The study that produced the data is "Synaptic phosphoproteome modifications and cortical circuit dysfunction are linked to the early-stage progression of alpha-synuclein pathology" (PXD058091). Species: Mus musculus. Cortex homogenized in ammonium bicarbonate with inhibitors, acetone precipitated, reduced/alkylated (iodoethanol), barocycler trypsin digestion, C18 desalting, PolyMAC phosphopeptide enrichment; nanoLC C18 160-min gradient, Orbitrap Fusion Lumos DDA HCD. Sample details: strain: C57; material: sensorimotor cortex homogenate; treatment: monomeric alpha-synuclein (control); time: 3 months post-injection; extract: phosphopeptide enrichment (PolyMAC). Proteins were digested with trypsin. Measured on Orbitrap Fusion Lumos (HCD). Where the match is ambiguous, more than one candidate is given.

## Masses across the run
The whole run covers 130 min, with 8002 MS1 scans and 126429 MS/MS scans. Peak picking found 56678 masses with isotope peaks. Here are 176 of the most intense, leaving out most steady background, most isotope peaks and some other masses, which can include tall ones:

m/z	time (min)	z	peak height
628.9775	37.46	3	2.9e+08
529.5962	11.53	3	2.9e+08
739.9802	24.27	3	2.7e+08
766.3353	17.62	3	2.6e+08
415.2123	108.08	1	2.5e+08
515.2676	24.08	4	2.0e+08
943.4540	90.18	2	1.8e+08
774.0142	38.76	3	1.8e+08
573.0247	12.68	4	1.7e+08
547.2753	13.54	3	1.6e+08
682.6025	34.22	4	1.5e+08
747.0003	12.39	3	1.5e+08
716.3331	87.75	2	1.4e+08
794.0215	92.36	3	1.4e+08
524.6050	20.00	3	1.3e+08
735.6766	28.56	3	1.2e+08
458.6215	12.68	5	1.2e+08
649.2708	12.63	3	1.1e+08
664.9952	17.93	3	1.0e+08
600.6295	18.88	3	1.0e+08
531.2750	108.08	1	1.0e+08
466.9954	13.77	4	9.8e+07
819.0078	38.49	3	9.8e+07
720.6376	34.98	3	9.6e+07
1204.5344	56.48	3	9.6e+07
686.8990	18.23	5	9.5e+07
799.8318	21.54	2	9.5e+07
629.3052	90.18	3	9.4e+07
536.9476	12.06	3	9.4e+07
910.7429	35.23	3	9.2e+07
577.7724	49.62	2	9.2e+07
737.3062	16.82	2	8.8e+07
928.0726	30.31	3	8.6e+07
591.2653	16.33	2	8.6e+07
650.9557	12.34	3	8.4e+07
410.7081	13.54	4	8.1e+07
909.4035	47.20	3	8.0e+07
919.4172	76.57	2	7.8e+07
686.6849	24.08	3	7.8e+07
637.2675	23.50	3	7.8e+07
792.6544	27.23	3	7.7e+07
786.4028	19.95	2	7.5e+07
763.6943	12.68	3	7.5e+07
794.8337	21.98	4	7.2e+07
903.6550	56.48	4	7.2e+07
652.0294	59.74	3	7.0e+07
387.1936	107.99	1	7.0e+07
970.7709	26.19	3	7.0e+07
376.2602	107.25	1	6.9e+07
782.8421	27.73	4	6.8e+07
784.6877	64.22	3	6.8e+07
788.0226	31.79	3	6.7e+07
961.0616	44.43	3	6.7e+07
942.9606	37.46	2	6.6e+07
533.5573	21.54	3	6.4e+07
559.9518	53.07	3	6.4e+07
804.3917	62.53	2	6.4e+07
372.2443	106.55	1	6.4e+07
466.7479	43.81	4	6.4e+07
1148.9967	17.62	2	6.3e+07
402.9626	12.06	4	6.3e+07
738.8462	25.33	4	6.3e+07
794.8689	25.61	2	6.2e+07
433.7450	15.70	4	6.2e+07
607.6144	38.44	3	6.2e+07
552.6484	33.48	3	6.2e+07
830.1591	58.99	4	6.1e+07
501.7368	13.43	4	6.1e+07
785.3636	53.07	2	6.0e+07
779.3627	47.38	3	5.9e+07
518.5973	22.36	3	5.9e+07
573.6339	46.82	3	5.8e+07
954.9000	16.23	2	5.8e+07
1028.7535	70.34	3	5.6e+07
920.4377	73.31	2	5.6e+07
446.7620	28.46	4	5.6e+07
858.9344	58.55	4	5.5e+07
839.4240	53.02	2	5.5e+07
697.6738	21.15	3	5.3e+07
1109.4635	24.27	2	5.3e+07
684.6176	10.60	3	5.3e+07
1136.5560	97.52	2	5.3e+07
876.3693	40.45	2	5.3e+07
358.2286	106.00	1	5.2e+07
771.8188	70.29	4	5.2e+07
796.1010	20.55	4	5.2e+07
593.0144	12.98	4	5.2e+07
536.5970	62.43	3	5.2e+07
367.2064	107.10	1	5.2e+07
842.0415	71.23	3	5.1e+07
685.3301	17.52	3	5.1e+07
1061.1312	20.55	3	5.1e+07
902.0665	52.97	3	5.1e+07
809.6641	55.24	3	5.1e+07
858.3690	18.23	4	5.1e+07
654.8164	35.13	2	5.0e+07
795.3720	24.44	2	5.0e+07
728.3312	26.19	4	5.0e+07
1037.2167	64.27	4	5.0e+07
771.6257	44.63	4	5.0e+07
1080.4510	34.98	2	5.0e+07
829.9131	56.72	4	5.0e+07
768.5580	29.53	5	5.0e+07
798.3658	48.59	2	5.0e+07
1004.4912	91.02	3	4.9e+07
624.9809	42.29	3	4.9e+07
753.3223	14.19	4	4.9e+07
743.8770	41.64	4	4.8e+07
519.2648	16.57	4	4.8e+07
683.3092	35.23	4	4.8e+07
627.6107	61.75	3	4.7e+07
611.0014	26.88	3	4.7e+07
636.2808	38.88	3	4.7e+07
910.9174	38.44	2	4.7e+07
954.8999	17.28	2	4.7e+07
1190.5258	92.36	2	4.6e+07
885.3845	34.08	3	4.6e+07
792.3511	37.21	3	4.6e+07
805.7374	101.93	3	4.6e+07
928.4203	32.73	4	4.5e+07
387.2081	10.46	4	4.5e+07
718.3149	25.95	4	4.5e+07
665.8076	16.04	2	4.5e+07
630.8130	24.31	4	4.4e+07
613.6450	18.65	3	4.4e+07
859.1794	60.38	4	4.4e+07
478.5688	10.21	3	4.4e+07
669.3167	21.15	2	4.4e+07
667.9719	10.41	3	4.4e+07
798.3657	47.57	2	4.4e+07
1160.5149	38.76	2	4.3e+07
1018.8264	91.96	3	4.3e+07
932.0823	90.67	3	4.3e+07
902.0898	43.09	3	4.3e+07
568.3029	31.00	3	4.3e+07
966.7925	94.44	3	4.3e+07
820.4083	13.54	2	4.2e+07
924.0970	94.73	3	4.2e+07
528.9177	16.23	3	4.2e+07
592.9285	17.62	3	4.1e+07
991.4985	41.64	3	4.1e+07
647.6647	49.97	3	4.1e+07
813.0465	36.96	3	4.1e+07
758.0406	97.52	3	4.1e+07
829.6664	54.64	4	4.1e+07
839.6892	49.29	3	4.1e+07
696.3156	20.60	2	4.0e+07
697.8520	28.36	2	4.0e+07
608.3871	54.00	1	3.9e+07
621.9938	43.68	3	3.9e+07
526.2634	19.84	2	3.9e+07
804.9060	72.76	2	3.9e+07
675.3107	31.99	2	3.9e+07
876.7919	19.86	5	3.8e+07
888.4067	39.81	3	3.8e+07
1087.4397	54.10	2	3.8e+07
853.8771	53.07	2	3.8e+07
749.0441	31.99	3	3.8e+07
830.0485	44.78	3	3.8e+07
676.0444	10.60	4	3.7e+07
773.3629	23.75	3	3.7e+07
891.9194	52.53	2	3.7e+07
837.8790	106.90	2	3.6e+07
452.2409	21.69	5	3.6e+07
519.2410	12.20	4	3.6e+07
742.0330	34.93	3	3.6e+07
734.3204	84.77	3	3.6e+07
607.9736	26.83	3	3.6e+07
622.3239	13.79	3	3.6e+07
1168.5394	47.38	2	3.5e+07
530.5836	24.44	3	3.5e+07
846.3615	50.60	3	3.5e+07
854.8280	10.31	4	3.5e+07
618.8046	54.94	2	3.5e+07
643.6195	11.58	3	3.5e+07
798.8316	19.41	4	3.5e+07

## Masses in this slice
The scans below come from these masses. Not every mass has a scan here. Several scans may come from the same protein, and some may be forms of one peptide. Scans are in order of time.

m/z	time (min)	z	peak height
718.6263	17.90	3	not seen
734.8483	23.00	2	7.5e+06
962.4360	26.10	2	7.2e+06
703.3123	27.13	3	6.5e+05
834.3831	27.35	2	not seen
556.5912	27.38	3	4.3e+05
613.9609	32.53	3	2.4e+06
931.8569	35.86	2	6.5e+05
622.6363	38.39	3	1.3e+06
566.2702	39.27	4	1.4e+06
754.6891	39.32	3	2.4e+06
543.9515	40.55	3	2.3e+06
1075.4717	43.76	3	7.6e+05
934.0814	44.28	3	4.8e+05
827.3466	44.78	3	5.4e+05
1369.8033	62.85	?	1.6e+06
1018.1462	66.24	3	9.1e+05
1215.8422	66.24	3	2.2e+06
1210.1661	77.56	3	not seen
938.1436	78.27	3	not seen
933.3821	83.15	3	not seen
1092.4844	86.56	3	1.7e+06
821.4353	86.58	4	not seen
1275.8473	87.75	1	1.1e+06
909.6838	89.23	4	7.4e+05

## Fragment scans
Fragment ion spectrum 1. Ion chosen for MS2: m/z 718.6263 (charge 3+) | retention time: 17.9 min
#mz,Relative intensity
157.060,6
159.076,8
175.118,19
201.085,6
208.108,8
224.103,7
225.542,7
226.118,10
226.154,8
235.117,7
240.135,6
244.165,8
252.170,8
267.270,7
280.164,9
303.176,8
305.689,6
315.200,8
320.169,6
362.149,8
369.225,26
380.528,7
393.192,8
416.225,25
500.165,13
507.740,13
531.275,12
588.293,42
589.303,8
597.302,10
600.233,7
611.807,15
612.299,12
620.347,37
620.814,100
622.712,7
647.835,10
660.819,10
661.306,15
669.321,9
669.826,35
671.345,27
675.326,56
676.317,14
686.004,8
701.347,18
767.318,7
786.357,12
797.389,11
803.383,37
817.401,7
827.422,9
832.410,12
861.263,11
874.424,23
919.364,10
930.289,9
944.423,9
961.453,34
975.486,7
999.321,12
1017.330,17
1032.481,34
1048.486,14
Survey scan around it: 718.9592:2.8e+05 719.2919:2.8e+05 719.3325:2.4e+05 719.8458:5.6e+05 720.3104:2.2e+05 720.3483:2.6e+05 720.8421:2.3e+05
Peak identities:
m/z 175.118: y1
m/z 303.176: y3
m/z 531.275: y5
m/z 588.293: y6
m/z 675.326: y7
m/z 803.383: y8
m/z 874.424: y9
m/z 961.453: y10
m/z 1048.486: y11
m/z 320.169: b2
m/z 861.263: b7
m/z 786.357: y8-NH3
m/z 393.192: y8-H2O++
m/z 944.423: y10-NH3
m/z 930.289: b8-H2O
m/z 1017.330: b9-H2O
Possible identities:
  RYS[+79.9663]GDSDSSASSAQSGPMGAR | uncertain, 40%
  RYSGDS[+79.9663]DSSASSAQSGPMGAR | outside chance, 35%
  RY[+79.9663]SGDSDSSASSAQSGPMGAR | outside chance, 15%
  RYSGDSDS[+79.9663]SASSAQSGPMGAR | outside chance, 5%

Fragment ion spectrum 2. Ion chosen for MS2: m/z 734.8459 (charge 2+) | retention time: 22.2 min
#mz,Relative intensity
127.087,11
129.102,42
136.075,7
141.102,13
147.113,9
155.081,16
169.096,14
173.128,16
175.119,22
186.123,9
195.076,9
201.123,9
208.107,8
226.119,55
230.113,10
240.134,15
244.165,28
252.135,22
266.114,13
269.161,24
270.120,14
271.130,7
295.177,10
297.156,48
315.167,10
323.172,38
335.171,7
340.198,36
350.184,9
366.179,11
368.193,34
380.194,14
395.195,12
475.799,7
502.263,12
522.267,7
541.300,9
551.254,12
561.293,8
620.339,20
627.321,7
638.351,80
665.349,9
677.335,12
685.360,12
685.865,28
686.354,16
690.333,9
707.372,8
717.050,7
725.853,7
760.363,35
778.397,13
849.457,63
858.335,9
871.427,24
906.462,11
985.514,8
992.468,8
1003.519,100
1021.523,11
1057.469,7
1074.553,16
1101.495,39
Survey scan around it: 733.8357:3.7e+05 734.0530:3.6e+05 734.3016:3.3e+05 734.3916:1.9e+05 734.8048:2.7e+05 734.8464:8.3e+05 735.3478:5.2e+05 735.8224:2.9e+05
Peak identities:
m/z 147.113: y1
m/z 244.165: y2
m/z 541.300: y5
m/z 638.351: y6
m/z 1101.495: y11
m/z 551.254: y11++
m/z 155.081: b2
m/z 226.119: b3
m/z 297.156: b4
m/z 368.193: b5
m/z 522.267: b7
m/z 129.102: y1-H2O
m/z 620.339: y6-H2O
m/z 707.372: y7-H3PO4
m/z 906.462: y10-H3PO4
m/z 1003.519: y11-H3PO4
m/z 502.263: y11-H3PO4++
m/z 1074.553: y12-H3PO4
m/z 208.107: b3-H2O
m/z 350.184: b5-H2O
m/z 127.087: a2
m/z 269.161: a4
m/z 340.198: a5
m/z 141.102: internal PA-CO
m/z 169.096: internal PA
m/z 240.134: internal PAA
m/z 395.195: internal PPAE
Possible identities:
  GPAAAPGAAS[+79.9663]PPAEPK | secure, 99%

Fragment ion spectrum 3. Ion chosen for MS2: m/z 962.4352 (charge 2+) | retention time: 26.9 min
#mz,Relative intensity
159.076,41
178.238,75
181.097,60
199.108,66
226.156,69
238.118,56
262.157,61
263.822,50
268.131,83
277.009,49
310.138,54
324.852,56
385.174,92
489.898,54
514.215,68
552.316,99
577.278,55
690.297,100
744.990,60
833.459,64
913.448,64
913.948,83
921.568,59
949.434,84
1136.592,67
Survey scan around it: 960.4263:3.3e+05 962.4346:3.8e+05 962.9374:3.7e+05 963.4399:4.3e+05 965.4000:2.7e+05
Peak identities:
m/z 690.297: y7
m/z 226.156: b2
m/z 949.434: b9
m/z 159.076: y2-H2O
m/z 552.316: b6-H3PO4
m/z 1136.592: b12-H3PO4
m/z 913.448: precursor-H3PO4++
m/z 385.174: internal PTEG
m/z 514.215: internal PTEGE
m/z 913.948: precursor-H3PO4++ M+1
Possible identities:
  KPASVS[+79.9663]PTTPTSPTEGEAS | uncertain, 50%
  KPAS[+79.9663]VSPTTPTSPTEGEAS | outside chance, 5%

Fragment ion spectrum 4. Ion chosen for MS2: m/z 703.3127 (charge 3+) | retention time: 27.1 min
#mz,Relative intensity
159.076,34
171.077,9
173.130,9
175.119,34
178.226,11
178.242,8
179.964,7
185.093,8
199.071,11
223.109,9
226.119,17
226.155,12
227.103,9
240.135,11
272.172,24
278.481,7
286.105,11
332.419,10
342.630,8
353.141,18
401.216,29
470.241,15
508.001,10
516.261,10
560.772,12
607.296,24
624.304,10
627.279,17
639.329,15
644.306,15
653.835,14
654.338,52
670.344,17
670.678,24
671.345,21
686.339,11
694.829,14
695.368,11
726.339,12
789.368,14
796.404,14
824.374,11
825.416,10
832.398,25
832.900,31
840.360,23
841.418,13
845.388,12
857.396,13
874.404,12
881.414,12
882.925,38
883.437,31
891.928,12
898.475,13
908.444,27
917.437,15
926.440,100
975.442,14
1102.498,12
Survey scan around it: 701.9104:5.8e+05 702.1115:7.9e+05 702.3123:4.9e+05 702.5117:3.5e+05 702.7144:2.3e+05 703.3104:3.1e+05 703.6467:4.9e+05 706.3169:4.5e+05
Peak identities:
m/z 175.119: y1
m/z 401.216: y3
m/z 353.141: y5++
m/z 824.374: y13++
m/z 975.442: y16++
m/z 159.076: b2
m/z 1102.498: b10
m/z 470.241: y4-H3PO4
m/z 607.296: y5-H3PO4
m/z 560.772: y10-H3PO4++
m/z 695.368: y12-H3PO4++
m/z 832.398: y14-H3PO4++
m/z 882.925: y15-H3PO4++
m/z 926.440: y16-H3PO4++
m/z 832.900: y14-H3PO4++ M+1
Possible identities:
  SASTNC[+57.0215]LRPDTSLHS[+79.9663]PER | secure, 98%

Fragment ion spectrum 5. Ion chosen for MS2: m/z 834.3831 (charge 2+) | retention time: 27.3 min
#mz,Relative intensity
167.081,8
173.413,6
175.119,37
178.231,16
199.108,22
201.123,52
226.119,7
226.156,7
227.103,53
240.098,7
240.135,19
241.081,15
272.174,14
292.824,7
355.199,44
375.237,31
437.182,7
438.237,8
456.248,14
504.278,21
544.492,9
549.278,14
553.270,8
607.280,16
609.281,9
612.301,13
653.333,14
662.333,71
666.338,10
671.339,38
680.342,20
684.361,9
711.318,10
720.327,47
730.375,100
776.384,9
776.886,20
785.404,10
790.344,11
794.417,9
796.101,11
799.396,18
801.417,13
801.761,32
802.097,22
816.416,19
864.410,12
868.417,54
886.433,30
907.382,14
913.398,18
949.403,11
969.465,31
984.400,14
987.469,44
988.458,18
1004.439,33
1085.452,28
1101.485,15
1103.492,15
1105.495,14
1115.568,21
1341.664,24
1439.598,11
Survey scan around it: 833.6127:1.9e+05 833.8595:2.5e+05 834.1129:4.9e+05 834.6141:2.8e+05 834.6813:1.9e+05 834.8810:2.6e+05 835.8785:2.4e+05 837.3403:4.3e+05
Peak identities:
m/z 175.119: y1
m/z 375.237: y3
m/z 504.278: y4
m/z 730.375: y6
m/z 984.400: y8
m/z 1085.452: y9
m/z 607.280: y10++
m/z 720.327: y12++
m/z 684.361: b6
m/z 799.396: y7-H3PO4
m/z 886.433: y8-H3PO4
m/z 987.469: y9-H3PO4
m/z 1115.568: y10-H3PO4
m/z 1341.664: y12-H3PO4
m/z 671.339: y12-H3PO4++
m/z 711.318: y12-H2O++
m/z 666.338: b6-H2O
m/z 201.123: a2
m/z 785.404: precursor-H3PO4++
m/z 199.108: internal PE-CO
m/z 227.103: internal PE
m/z 355.199: internal PEK
m/z 456.248: internal PEKT
Possible identities:
  DIPEKTSS[+79.9663]PEESIR | probable, 95%

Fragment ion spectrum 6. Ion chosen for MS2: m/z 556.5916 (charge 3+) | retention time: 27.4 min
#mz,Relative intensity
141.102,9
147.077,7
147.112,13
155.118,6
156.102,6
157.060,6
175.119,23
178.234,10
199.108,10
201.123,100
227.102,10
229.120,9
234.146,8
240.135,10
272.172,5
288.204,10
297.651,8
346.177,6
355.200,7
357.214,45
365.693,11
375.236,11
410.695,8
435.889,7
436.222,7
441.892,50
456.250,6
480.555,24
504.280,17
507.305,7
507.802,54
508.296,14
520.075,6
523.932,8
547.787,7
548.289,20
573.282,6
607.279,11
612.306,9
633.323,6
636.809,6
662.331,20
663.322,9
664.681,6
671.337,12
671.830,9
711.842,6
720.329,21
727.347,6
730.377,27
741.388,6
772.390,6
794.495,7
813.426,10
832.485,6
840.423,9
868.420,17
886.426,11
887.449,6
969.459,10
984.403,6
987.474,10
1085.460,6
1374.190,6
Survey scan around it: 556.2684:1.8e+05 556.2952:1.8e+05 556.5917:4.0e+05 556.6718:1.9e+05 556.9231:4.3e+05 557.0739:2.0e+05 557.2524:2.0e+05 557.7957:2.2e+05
The same neutral mass as scan 5, in a different charge state and at about the same time. Shared peaks include that scan's y1, y3, y4, y6, y8, y9, y10++ and y12++.
Peak identities:
m/z 175.119: y1
m/z 288.204: y2
m/z 375.236: y3
m/z 504.280: y4
m/z 633.323: y5
m/z 730.377: y6
m/z 365.693: y6++
m/z 984.403: y8
m/z 1085.460: y9
m/z 607.279: y10++
m/z 720.329: y12++
m/z 480.555: y12+++
m/z 229.120: b2
m/z 886.426: y8-H3PO4
m/z 987.474: y9-H3PO4
m/z 671.337: y12-H3PO4++
m/z 840.423: b8-H3PO4
m/z 201.123: a2
m/z 523.932: precursor-H3PO4+++
m/z 355.200: internal PEK
m/z 456.250: internal PEKT
Possible identities:
  DIPEKTSS[+79.9663]PEESIR | favoured, 70%
  DIPEKTS[+79.9663]SPEESIR | outside chance, 25%

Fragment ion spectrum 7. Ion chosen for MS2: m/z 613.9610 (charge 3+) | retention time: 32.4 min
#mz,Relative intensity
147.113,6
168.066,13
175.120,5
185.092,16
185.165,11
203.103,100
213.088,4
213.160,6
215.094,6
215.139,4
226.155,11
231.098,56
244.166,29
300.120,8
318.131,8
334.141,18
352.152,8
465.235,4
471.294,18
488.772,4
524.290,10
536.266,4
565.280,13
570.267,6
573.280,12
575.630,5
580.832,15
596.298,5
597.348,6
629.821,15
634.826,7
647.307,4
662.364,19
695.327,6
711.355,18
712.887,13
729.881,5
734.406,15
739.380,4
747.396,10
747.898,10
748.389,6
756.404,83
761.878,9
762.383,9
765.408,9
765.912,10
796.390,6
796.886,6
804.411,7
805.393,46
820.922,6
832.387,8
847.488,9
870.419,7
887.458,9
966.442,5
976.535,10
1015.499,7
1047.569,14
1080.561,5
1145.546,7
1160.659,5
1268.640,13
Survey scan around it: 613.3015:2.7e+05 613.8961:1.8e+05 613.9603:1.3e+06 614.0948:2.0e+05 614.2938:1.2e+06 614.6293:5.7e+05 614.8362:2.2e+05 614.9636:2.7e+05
Peak identities:
m/z 147.113: y1
m/z 244.166: y2
m/z 832.387: y6
m/z 629.821: y10++
m/z 711.355: y11++
m/z 761.878: y12++
m/z 805.393: y13++
m/z 231.098: b2
m/z 318.131: b3
m/z 695.327: b6
m/z 1145.546: b10
m/z 573.280: b10++
m/z 226.155: y2-H2O
m/z 597.348: y5-H3PO4
m/z 734.406: y6-H3PO4
m/z 847.488: y7-H3PO4
m/z 976.535: y8-H3PO4
m/z 488.772: y8-H3PO4++
m/z 1047.569: y9-H3PO4
m/z 524.290: y9-H3PO4++
m/z 1160.659: y10-H3PO4
m/z 580.832: y10-H3PO4++
m/z 662.364: y11-H3PO4++
m/z 712.887: y12-H3PO4++
m/z 756.404: y13-H3PO4++
m/z 796.390: y13-H2O++
m/z 796.886: y13-NH3++
m/z 820.922: y14-H3PO4++
m/z 213.088: b2-H2O
m/z 300.120: b3-H2O
m/z 203.103: a2
m/z 334.141: internal STY-H2O
m/z 352.152: internal STY
m/z 465.235: internal STYL
m/z 762.383: y12++ M+1
Possible identities:
  TESTYLAEIHRQS[+79.9663]PK | secure, 99%

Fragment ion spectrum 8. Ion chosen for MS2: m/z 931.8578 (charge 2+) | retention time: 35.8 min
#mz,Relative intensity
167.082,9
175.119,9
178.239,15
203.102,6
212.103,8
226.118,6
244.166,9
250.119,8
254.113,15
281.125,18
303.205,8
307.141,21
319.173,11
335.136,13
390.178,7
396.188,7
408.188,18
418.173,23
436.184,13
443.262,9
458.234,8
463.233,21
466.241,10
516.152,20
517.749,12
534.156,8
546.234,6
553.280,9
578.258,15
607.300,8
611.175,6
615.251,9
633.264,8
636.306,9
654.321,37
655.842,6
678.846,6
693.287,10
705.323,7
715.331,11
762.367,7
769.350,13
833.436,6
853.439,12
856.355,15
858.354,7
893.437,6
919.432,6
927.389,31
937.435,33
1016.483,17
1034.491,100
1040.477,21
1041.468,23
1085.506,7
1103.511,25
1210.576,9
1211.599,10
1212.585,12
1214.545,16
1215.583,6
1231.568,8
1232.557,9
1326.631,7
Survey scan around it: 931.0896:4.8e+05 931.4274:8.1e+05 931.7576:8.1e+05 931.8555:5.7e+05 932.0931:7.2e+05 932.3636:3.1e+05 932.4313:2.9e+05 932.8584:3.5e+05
Peak identities:
m/z 175.119: y1
m/z 319.173: y3
m/z 466.241: y4
m/z 654.321: y6
m/z 769.350: y7
m/z 937.435: y9
m/z 1034.491: y10
m/z 517.749: y10++
m/z 534.156: b5
m/z 636.306: y6-H2O
m/z 919.432: y9-H2O
m/z 1016.483: y10-H2O
m/z 1103.511: y11-H3PO4
m/z 1231.568: y12-H3PO4
m/z 335.136: b4-H3PO4
m/z 436.184: b5-H3PO4
m/z 516.152: b5-H2O
Possible identities:
  [-17.0265]-QGS[+79.9663]PTQS[+79.9663]PPADTSFGSR | probable, 95%

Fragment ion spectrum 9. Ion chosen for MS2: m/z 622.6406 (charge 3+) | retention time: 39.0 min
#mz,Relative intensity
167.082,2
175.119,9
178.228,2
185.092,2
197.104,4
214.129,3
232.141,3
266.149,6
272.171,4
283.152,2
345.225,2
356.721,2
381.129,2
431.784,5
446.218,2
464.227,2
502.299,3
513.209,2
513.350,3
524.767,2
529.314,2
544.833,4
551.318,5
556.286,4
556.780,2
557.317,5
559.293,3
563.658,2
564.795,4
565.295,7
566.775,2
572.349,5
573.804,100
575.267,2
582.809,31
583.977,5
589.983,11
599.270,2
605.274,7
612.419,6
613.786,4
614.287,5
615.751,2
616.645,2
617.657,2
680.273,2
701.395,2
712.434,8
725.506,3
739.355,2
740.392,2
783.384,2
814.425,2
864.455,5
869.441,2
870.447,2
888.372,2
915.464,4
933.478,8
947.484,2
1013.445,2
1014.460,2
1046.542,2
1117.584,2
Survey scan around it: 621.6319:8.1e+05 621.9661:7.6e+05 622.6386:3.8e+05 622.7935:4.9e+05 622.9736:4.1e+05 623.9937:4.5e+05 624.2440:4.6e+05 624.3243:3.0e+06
Peak identities:
m/z 175.119: y1
m/z 513.350: y4
m/z 612.419: y5
m/z 725.506: y6
m/z 431.784: y7++
m/z 544.833: y9++
m/z 680.273: b6-H3PO4
m/z 589.983: precursor-H3PO4+++
Possible identities:
  RTSVS[+79.9663]S[+79.9663]PEHLVKPLR | uncertain, 40%
  RTS[+79.9663]VSS[+79.9663]PEHLVKPLR | outside chance, 25%
  RT[+79.9663]SVSS[+79.9663]PEHLVKPLR | outside chance, 15%
  RTS[+79.9663]VS[+79.9663]SPEHLVKPLR | outside chance, 5%

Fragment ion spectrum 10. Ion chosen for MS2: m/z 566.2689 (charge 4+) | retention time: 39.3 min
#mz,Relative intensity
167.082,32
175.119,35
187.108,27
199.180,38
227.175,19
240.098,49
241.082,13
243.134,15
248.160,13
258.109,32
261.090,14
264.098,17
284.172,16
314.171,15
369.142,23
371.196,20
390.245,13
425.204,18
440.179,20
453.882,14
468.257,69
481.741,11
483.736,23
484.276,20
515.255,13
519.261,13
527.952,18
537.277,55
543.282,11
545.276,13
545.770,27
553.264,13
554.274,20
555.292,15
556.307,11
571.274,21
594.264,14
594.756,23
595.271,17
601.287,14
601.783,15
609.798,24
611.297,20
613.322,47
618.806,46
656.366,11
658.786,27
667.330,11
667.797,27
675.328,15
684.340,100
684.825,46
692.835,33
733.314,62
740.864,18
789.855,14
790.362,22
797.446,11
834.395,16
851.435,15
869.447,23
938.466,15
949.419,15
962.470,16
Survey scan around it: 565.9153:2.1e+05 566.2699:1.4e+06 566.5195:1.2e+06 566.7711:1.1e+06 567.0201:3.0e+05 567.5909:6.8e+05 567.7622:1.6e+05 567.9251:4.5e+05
Peak identities:
m/z 284.172: y2
m/z 468.257: y4
m/z 834.395: y7
m/z 949.419: y8
m/z 667.797: y11++
m/z 733.314: y12++
m/z 789.855: y13++
m/z 227.175: b2
m/z 484.276: b4
m/z 613.322: b5
m/z 797.446: b7
m/z 537.277: y5-H3PO4
m/z 851.435: y8-H3PO4
m/z 554.274: y10-H3PO4++
m/z 594.264: y10-H2O++
m/z 594.756: y10-NH3++
m/z 618.806: y11-H3PO4++
m/z 658.786: y11-H2O++
m/z 740.864: y13-H3PO4++
m/z 667.330: b6-NH3
m/z 199.180: a2
m/z 314.171: internal EAL
m/z 371.196: internal LEQ
m/z 790.362: y13++ M+1
Possible identities:
  LLEQEALMEQQDAKS[+79.9663]PSHK | secure, 98%

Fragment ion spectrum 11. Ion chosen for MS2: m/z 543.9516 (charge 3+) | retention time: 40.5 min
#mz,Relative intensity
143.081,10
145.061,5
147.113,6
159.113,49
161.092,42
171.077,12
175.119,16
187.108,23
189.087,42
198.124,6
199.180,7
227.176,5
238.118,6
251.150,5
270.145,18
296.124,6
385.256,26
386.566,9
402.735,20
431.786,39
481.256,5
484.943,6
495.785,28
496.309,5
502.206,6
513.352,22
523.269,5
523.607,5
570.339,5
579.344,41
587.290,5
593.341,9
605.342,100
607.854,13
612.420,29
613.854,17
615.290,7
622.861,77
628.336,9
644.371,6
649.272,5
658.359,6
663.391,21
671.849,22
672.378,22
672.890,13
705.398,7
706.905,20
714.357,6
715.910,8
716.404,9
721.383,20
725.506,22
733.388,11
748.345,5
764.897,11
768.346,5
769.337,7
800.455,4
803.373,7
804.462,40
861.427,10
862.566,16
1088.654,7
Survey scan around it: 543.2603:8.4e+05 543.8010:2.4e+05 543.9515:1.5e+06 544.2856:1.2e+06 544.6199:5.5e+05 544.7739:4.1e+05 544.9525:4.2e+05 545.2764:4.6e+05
Peak identities:
m/z 175.119: y1
m/z 385.256: y3
m/z 513.352: y4
m/z 612.420: y5
m/z 725.506: y6
m/z 862.566: y7
m/z 431.786: y7++
m/z 496.309: y8++
m/z 1088.654: y9
m/z 628.336: y10++
m/z 671.849: y11++
m/z 721.383: y12++
m/z 481.256: y12+++
m/z 764.897: y13++
m/z 189.087: b2
m/z 579.344: y10-H3PO4++
m/z 622.861: y11-H3PO4++
m/z 715.910: y13-H3PO4++
m/z 171.077: b2-H2O
m/z 270.145: b3-H2O
m/z 161.092: a2
m/z 159.113: internal SV-CO
m/z 187.108: internal SV
m/z 251.150: internal HL
Possible identities:
  TSVSS[+79.9663]PEHLVKPLR | secure, 99%

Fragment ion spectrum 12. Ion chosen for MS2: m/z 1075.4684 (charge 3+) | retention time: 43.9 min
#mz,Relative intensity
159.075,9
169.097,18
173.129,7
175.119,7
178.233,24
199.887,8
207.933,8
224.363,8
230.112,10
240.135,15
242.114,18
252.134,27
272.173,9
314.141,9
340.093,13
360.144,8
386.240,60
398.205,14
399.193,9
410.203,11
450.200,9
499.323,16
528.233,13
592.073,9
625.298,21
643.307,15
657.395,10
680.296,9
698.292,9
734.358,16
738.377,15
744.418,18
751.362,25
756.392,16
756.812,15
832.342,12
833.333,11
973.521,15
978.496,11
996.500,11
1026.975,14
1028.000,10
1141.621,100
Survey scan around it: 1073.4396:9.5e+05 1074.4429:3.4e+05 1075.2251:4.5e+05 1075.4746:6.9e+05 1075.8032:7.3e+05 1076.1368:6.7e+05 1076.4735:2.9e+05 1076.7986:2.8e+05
Peak identities:
m/z 386.240: y4
m/z 499.323: y5
m/z 657.395: y7
m/z 744.418: y8
m/z 973.521: y10
m/z 1141.621: y12
m/z 978.496: y20++
m/z 159.075: b2
m/z 340.093: b3
m/z 242.114: b3-H3PO4
m/z 410.203: b5-H3PO4
m/z 169.097: internal PA
m/z 230.112: internal TQ
m/z 240.135: internal PAA
m/z 398.205: internal PATQ
m/z 528.233: internal PATEE
Possible identities:
  SAT[+79.9663]PAT[+79.9663]DGRAT[+79.9663]PATEESTVPATQSSALPAAK | outside chance, 35%
  SAT[+79.9663]PATDGRAT[+79.9663]PATEES[+79.9663]TVPATQSSALPAAK | outside chance, 15%
  SAT[+79.9663]PATDGRAT[+79.9663]PATEEST[+79.9663]VPATQSSALPAAK | outside chance, 10%
  SAT[+79.9663]PATDGRAT[+79.9663]PAT[+79.9663]EESTVPATQSSALPAAK | outside chance, 5%

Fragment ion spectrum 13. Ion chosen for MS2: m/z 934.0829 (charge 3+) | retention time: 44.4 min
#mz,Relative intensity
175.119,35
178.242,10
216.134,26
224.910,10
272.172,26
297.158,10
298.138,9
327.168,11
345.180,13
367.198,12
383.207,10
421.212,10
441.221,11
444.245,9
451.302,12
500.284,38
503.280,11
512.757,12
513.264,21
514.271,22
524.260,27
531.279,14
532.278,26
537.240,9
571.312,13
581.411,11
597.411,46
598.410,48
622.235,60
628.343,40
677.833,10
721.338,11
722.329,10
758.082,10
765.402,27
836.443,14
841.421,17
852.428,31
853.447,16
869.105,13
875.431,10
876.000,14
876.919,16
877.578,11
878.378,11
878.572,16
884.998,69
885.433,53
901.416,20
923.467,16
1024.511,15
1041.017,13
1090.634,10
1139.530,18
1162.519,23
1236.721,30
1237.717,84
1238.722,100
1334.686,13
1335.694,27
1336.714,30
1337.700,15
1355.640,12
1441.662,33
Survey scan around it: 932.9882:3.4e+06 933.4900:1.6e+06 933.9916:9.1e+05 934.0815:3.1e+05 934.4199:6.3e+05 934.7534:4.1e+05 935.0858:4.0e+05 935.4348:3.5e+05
Peak identities:
m/z 175.119: y1
m/z 500.284: y4
m/z 571.312: y5
m/z 628.343: y6
m/z 765.402: y7
m/z 383.207: y7++
m/z 852.428: y8
m/z 923.467: y9
m/z 1024.511: y10
m/z 512.757: y10++
m/z 1139.530: y11
m/z 677.833: y13++
m/z 1441.662: y14
m/z 721.338: y14++
m/z 1041.017: y21++
m/z 441.221: b4-H3PO4
m/z 622.235: b5-H3PO4
m/z 1162.519: b11-H3PO4
m/z 901.416: precursor-H3PO4+++
Possible identities:
  SRS[+79.9663]QT[+79.9663]PLSTAAVSSQDTASHGAPLDR | uncertain, 50%
  S[+79.9663]RSQT[+79.9663]PLSTAAVSSQDTASHGAPLDR | uncertain, 45%

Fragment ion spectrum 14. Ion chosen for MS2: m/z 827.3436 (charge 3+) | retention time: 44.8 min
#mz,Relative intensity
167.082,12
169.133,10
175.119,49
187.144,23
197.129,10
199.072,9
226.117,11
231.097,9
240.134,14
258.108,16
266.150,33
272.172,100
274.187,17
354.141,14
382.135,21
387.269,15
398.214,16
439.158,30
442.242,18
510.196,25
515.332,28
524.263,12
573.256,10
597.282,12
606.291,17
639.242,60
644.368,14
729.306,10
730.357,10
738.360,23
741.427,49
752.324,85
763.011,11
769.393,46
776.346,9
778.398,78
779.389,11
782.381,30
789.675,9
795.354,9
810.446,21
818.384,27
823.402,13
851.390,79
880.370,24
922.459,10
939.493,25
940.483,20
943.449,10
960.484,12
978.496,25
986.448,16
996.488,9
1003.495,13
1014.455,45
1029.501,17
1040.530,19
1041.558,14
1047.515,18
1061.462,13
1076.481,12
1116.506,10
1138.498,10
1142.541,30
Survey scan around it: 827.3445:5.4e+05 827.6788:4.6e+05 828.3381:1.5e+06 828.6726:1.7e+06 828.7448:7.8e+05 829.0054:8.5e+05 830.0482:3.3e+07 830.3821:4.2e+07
Peak identities:
m/z 175.119: y1
m/z 274.187: y2
m/z 387.269: y3
m/z 515.332: y4
m/z 644.368: y5
m/z 741.427: y6
m/z 1138.498: y9
m/z 729.306: y19+++
m/z 810.446: y7-H3PO4
m/z 939.493: y8-H3PO4
m/z 1040.530: y9-H3PO4
m/z 197.129: b2-H3PO4
m/z 943.449: b9-H3PO4
Possible identities:
  T[+79.9663]LKESDSAEGDETES[+79.9663]PEQLVR | uncertain, 45%
  TLKES[+79.9663]DSAEGDETES[+79.9663]PEQLVR | outside chance, 30%
  TLKESDS[+79.9663]AEGDETES[+79.9663]PEQLVR | outside chance, 20%

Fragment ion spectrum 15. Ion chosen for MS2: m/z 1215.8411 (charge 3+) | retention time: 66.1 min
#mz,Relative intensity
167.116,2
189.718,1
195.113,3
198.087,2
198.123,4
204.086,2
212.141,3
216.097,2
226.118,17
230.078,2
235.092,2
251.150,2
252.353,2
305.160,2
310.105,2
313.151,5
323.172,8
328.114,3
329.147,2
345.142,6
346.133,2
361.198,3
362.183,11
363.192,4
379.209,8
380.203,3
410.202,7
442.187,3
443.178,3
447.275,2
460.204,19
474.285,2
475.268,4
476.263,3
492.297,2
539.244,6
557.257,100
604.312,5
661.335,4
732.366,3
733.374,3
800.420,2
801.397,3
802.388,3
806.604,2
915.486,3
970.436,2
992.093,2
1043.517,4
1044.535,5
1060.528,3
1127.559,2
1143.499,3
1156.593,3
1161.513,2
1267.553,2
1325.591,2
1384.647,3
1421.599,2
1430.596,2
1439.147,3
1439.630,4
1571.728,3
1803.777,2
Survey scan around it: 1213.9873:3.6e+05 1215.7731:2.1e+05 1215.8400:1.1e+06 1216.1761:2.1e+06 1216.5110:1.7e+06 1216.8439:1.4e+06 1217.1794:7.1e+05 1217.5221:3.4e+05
Peak identities:
m/z 235.092: y2
m/z 460.204: y4
m/z 557.257: y5
m/z 379.209: b3
m/z 492.297: b4
m/z 1430.596: b25++
m/z 345.142: y3-H2O
m/z 442.187: y4-H2O
m/z 443.178: y4-NH3
m/z 539.244: y5-H2O
m/z 361.198: b3-H2O
m/z 362.183: b3-NH3
m/z 474.285: b4-H2O
m/z 475.268: b4-NH3
m/z 604.312: b5-NH3
m/z 661.335: b6-NH3
m/z 732.366: b7-NH3
m/z 167.116: internal PP-CO
m/z 195.113: internal PP
m/z 198.087: internal QS-H2O
m/z 198.123: internal QP-CO
m/z 216.097: internal QS
m/z 226.118: internal QP
m/z 230.078: internal ND
m/z 251.150: internal LH
m/z 313.151: internal PQS
m/z 323.172: internal QPP
m/z 329.147: internal DVN
m/z 410.202: internal PPQS
Possible identities:
  QLHIEGAS[+79.9663]LELSDDDTESKTS[+79.9663]DVNDTQPPQSE | outside chance, 15%
  QLHIEGAS[+79.9663]LELSDDDTES[+79.9663]KTSDVNDTQPPQSE | outside chance, 10%
  QLHIEGAS[+79.9663]LELS[+79.9663]DDDTESKTSDVNDTQPPQSE | outside chance, 10%
  QLHIEGAS[+79.9663]LELSDDDTESKT[+79.9663]SDVNDTQPPQSE | outside chance, 5%

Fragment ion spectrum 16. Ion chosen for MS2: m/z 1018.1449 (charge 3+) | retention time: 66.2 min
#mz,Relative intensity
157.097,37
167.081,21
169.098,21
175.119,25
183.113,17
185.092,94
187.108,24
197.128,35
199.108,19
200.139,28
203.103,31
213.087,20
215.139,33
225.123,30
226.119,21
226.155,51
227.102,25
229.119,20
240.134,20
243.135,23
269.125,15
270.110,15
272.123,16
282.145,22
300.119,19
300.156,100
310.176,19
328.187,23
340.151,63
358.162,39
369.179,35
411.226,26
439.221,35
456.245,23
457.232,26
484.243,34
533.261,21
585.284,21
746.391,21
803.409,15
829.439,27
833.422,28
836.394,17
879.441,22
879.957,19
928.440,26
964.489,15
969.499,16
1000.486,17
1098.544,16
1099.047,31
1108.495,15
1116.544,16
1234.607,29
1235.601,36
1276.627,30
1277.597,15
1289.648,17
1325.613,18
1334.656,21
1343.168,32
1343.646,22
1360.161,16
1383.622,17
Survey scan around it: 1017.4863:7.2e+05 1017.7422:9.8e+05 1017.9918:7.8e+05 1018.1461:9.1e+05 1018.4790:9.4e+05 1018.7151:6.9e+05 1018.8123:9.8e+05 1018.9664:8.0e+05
Peak identities:
m/z 203.103: y2
m/z 300.156: y3
m/z 484.243: y5
m/z 585.284: y6
m/z 456.245: b4
m/z 185.092: y2-H2O
m/z 282.145: y3-H2O
m/z 369.179: y4-H2O
m/z 310.176: b3-NH3
m/z 439.221: b4-NH3
m/z 836.394: b7-NH3
m/z 1108.495: b10-NH3
m/z 200.139: a2
m/z 226.119: internal PGA
m/z 272.123: internal SPS
m/z 328.187: internal VVE
Possible identities:
  QVVEYYASQGIS[+79.9663]PGAPRPSTPAMTPSPSP | outside chance, 35%
  QVVEYYASQGISPGAPRPST[+79.9663]PAMTPSPSP | outside chance, 15%

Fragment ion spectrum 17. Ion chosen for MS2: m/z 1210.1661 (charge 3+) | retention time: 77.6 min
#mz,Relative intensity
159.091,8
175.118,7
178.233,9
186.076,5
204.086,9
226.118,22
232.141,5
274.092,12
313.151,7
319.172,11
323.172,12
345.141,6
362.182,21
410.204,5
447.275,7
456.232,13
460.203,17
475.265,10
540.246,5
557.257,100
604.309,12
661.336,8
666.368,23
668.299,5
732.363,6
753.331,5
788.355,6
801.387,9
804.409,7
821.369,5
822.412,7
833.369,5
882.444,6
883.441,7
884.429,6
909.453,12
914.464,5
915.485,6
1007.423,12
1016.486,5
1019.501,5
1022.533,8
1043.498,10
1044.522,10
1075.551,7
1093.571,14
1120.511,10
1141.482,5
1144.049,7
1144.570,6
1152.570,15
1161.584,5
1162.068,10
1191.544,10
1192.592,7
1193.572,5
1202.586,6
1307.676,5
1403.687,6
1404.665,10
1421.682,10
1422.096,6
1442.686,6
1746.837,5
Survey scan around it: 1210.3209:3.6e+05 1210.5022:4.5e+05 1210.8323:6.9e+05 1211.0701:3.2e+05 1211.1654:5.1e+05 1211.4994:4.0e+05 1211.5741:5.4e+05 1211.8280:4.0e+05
Peak identities:
m/z 460.203: y4
m/z 557.257: y5
m/z 362.182: b3
m/z 475.265: b4
m/z 604.309: b5
m/z 661.336: b6
m/z 732.363: b7
m/z 1141.482: b10
m/z 345.141: y3-H2O
m/z 801.387: b8-H3PO4
m/z 914.464: b9-H3PO4
m/z 313.151: internal PQS
m/z 323.172: internal QPP
m/z 410.204: internal PPQS
Possible identities:
  [-17.0265]-QLHIEGAS[+79.9663]LELS[+79.9663]DDDTESKTSDVNDTQPPQSE | outside chance, 20%
  [-17.0265]-QLHIEGAS[+79.9663]LELSDDDTESKTS[+79.9663]DVNDTQPPQSE | outside chance, 20%
  [-17.0265]-QLHIEGAS[+79.9663]LELSDDDTES[+79.9663]KTSDVNDTQPPQSE | outside chance, 15%
  [-17.0265]-QLHIEGAS[+79.9663]LELSDDDT[+79.9663]ESKTSDVNDTQPPQSE | outside chance, 10%

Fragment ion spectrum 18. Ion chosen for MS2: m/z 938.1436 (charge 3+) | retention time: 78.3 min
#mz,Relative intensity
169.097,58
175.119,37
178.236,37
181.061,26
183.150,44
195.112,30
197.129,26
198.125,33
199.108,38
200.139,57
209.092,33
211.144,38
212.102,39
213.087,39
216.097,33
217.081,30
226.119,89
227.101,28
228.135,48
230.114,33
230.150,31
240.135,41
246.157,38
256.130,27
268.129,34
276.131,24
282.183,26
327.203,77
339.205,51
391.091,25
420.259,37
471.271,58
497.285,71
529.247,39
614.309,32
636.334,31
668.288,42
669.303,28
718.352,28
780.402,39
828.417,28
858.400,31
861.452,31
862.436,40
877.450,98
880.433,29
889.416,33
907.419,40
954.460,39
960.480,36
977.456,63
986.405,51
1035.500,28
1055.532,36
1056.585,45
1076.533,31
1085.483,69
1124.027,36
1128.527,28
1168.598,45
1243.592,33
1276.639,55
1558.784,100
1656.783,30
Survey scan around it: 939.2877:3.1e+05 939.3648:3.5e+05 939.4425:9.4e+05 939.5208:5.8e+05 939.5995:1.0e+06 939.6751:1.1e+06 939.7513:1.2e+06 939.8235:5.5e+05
Peak identities:
m/z 175.119: y1
m/z 246.157: y2
m/z 471.271: y4
m/z 1128.527: y9
m/z 1656.783: y15
m/z 1243.592: y23++
m/z 862.436: y24+++
m/z 228.135: b2
m/z 327.203: b3
m/z 1558.784: y15-H3PO4
m/z 200.139: a2
Possible identities:
  NLVLTNGPALYPAATTSFSQKS[+79.9663]PQAR | favoured, 70%
  NLVLTNGPALYPAATTSFS[+79.9663]QKSPQAR | outside chance, 10%

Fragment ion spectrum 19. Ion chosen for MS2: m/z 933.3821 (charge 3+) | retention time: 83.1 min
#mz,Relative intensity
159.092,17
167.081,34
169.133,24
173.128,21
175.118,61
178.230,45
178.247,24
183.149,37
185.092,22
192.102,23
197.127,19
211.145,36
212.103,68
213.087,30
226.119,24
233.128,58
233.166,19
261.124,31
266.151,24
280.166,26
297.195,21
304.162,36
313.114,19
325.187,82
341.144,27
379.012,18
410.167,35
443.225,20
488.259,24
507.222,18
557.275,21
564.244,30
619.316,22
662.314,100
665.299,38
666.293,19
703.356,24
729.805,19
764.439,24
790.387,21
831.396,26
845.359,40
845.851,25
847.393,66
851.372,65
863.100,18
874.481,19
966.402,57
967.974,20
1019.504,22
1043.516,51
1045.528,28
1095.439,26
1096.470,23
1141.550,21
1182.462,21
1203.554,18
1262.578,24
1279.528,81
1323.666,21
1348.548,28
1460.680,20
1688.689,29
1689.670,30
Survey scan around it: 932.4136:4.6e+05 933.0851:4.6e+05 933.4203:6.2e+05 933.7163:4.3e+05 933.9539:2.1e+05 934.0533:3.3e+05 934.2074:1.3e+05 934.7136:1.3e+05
Peak identities:
m/z 175.118: y1
m/z 304.162: y2
m/z 564.244: y4
m/z 665.299: y5
m/z 851.372: y6
m/z 966.402: y7
m/z 1095.439: y8
m/z 1182.462: y9
m/z 1279.528: y10
m/z 1348.548: y11-H2O
m/z 1688.689: y14-H2O
m/z 1689.670: y14-NH3
m/z 507.222: b4-H3PO4
m/z 831.396: b7-H3PO4
m/z 325.187: internal PNL
m/z 341.144: internal PDQ
m/z 159.092: Imm-W
Possible identities:
  YT[+79.9663]PYPNLYPDQSPSEDWTMEER | uncertain, 50%
  YTPYPNLYPDQS[+79.9663]PSEDWTMEER | uncertain, 45%

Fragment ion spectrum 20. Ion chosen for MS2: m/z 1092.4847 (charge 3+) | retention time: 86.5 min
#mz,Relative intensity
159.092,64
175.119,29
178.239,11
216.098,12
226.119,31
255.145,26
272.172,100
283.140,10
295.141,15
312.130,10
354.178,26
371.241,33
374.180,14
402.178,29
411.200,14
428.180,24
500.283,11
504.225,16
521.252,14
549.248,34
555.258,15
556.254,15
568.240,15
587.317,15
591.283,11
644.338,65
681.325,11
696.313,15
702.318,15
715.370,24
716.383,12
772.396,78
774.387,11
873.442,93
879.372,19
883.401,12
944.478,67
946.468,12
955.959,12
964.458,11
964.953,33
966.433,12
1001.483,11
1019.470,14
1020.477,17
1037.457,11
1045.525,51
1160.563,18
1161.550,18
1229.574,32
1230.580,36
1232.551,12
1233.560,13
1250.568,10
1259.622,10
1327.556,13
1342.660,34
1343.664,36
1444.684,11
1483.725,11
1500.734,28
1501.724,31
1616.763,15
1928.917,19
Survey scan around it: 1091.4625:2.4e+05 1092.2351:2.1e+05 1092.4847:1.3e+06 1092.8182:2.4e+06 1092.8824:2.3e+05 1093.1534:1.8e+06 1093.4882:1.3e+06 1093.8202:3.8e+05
Peak identities:
m/z 175.119: y1
m/z 272.172: y2
m/z 371.241: y3
m/z 500.283: y4
m/z 587.317: y5
m/z 644.338: y6
m/z 715.370: y7
m/z 772.396: y8
m/z 873.442: y9
m/z 944.478: y10
m/z 1045.525: y11
m/z 1160.563: y12
m/z 1327.556: y13
m/z 216.098: b3
m/z 402.178: b4
m/z 549.248: b5
m/z 696.313: b6
m/z 1250.568: b12
m/z 255.145: y2-NH3
m/z 1229.574: y13-H3PO4
m/z 1342.660: y14-H3PO4
m/z 1500.734: y16-H3PO4
m/z 964.458: y20-H3PO4++
m/z 879.372: b9-H2O
m/z 1232.551: b12-H2O
m/z 374.180: a4
m/z 521.252: a5
m/z 226.119: internal PQ
m/z 283.140: internal GPQ
m/z 354.178: internal PQQ
m/z 411.200: internal GPQQ
m/z 428.180: internal PSQD
m/z 159.092: Imm-W
m/z 1230.580: y13-H3PO4 M+1
m/z 1233.560: b12-H2O M+1
m/z 1343.664: y14-H3PO4 M+1
Possible identities:
  SGAWFFGSGPQQPSQDGTLS[+79.9663]DTATGAGSEVPR | secure, 99%

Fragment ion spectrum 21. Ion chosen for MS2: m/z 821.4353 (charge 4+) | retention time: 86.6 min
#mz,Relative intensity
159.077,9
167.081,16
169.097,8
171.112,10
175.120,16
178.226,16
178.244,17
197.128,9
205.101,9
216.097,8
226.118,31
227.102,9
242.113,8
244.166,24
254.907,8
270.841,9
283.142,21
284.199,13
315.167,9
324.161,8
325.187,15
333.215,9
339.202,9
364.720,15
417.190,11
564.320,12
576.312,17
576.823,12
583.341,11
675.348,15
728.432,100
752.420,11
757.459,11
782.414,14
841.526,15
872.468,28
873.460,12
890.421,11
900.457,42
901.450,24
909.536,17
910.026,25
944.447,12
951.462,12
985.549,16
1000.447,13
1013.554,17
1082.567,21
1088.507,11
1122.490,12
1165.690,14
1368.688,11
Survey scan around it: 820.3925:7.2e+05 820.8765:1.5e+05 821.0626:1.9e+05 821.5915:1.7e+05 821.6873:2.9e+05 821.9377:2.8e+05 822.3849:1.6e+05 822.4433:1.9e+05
Peak identities:
m/z 333.215: y3
m/z 728.432: y7
m/z 364.720: y7++
m/z 841.526: y8
m/z 1165.690: y11
m/z 583.341: y11++
m/z 909.536: y18++
m/z 417.190: b3
m/z 900.457: b8
m/z 1013.554: b9
m/z 1082.567: b10-H3PO4
m/z 872.468: a8
m/z 985.549: a9
m/z 226.118: internal PGA
m/z 242.113: internal SPG
m/z 283.142: internal PGQ
m/z 315.167: internal KDA
m/z 325.187: internal PQV
m/z 339.202: internal PGAL
Possible identities:
  MERPSISVIS[+79.9663]PTSPGALKDAPQVLPGQLSVK | uncertain, 50%
  MERPSISVISPTS[+79.9663]PGALKDAPQVLPGQLSVK | outside chance, 35%

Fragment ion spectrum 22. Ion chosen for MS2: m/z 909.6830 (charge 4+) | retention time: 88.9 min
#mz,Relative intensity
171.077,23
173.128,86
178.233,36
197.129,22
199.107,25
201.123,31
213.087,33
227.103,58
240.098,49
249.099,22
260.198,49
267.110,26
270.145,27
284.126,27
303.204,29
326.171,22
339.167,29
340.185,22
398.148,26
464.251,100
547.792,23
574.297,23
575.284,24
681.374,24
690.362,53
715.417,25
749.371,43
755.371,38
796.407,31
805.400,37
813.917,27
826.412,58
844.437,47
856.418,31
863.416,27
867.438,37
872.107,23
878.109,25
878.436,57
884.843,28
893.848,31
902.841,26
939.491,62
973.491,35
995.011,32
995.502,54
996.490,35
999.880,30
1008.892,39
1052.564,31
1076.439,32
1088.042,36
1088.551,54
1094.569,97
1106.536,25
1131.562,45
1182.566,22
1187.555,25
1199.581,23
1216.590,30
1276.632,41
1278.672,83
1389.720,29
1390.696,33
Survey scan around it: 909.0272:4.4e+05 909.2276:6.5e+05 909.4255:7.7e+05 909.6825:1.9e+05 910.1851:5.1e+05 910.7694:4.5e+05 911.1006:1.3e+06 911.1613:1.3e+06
Peak identities:
m/z 681.374: y5
m/z 796.407: y6
m/z 867.438: y7
m/z 995.502: y8
m/z 1094.569: y9
m/z 547.792: y9++
m/z 1278.672: y11
m/z 805.400: y22+++
m/z 171.077: b2
m/z 240.098: b3-H3PO4
m/z 339.167: b4-H3PO4
m/z 1076.439: b11-H2O
Possible identities:
  [+42.0106]-AGS[+79.9663]VADSDAVVKLDDGHLNNSLGSPVQADVYFPR | uncertain, 60%
  [+42.0106]-AGSVADS[+79.9663]DAVVKLDDGHLNNSLGSPVQADVYFPR | outside chance, 15%
  [+42.0106]-AGSVADSDAVVKLDDGHLNNSLGS[+79.9663]PVQADVYFPR | outside chance, 5%
  [+42.0106]-AGSVADSDAVVKLDDGHLNNS[+79.9663]LGSPVQADVYFPR | outside chance, 5%

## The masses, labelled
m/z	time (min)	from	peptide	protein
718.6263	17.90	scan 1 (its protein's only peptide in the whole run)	RYS[+79.9663]GDSDSSASSAQSGPMGAR (site uncertain)	Gas2l1 (rests on one peptide)
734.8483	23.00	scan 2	GPAAAPGAAS[+79.9663]PPAEPK	Ubqln2
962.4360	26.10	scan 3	KPASVS[+79.9663]PTTPTSPTEGEAS (only a guess)	Dync1li1, if the peptide is right
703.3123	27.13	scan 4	SASTNC[+57.0215]LRPDTSLHS[+79.9663]PER	Rims1
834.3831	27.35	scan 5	DIPEKTSS[+79.9663]PEESIR	Tln2
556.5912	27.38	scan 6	DIPEKTSS[+79.9663]PEESIR (site uncertain)	Tln2
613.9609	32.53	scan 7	TESTYLAEIHRQS[+79.9663]PK	Gramd1b
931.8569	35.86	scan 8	[-17.0265]-QGS[+79.9663]PTQS[+79.9663]PPADTSFGSR	Rims1
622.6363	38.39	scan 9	RTSVS[+79.9663]S[+79.9663]PEHLVKPLR (site uncertain)	Dennd1a
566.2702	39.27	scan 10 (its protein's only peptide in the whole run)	LLEQEALMEQQDAKS[+79.9663]PSHK	Fmnl2 (rests on one peptide)
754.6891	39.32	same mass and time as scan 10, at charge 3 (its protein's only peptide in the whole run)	LLEQEALMEQQDAKS[+79.9663]PSHK	Fmnl2 (rests on one peptide)
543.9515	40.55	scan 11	TSVSS[+79.9663]PEHLVKPLR	Dennd1a
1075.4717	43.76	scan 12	SAT[+79.9663]PAT[+79.9663]DGRAT[+79.9663]PATEESTVPATQSSALPAAK (only a guess)	Camkv, if the peptide is right
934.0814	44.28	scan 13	SRS[+79.9663]QT[+79.9663]PLSTAAVSSQDTASHGAPLDR (site uncertain)	Rims1
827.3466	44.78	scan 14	T[+79.9663]LKESDSAEGDETES[+79.9663]PEQLVR (site uncertain)	Dennd1a
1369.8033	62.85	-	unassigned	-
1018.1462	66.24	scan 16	QVVEYYASQGIS[+79.9663]PGAPRPSTPAMTPSPSP (only a guess)	Cpne6, if the peptide is right
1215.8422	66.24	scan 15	QLHIEGAS[+79.9663]LELSDDDTESKTS[+79.9663]DVNDTQPPQSE (only a guess)	Myh10, if the peptide is right
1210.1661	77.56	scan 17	[-17.0265]-QLHIEGAS[+79.9663]LELS[+79.9663]DDDTESKTSDVNDTQPPQSE (only a guess)	Myh10, if the peptide is right
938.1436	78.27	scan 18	NLVLTNGPALYPAATTSFSQKS[+79.9663]PQAR (site uncertain)	Fam163b
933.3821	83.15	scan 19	YT[+79.9663]PYPNLYPDQSPSEDWTMEER (site uncertain)	Clcn6
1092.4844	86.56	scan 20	SGAWFFGSGPQQPSQDGTLS[+79.9663]DTATGAGSEVPR	Rims1
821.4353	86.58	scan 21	MERPSISVIS[+79.9663]PTSPGALKDAPQVLPGQLSVK (site uncertain)	Rims1
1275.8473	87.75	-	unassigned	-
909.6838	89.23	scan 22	[+42.0106]-AGS[+79.9663]VADSDAVVKLDDGHLNNSLGSPVQADVYFPR (site uncertain)	Lgalsl

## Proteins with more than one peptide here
- Scans 4, 8, 13, 20 and 21: 5 peptides of Regulating synaptic membrane exocytosis protein 1 (Rims1, Q99NE5). These scans cover residues 198-229, 239-264, 554-584, 885-902 and 1021-1037 of its 1463 residues.
- Scans 9, 11 and 14: 3 peptides of DENN domain containing 1A (Dennd1a, A2ALU3). These scans cover residues 81-95 and 138-158 of its 277 residues.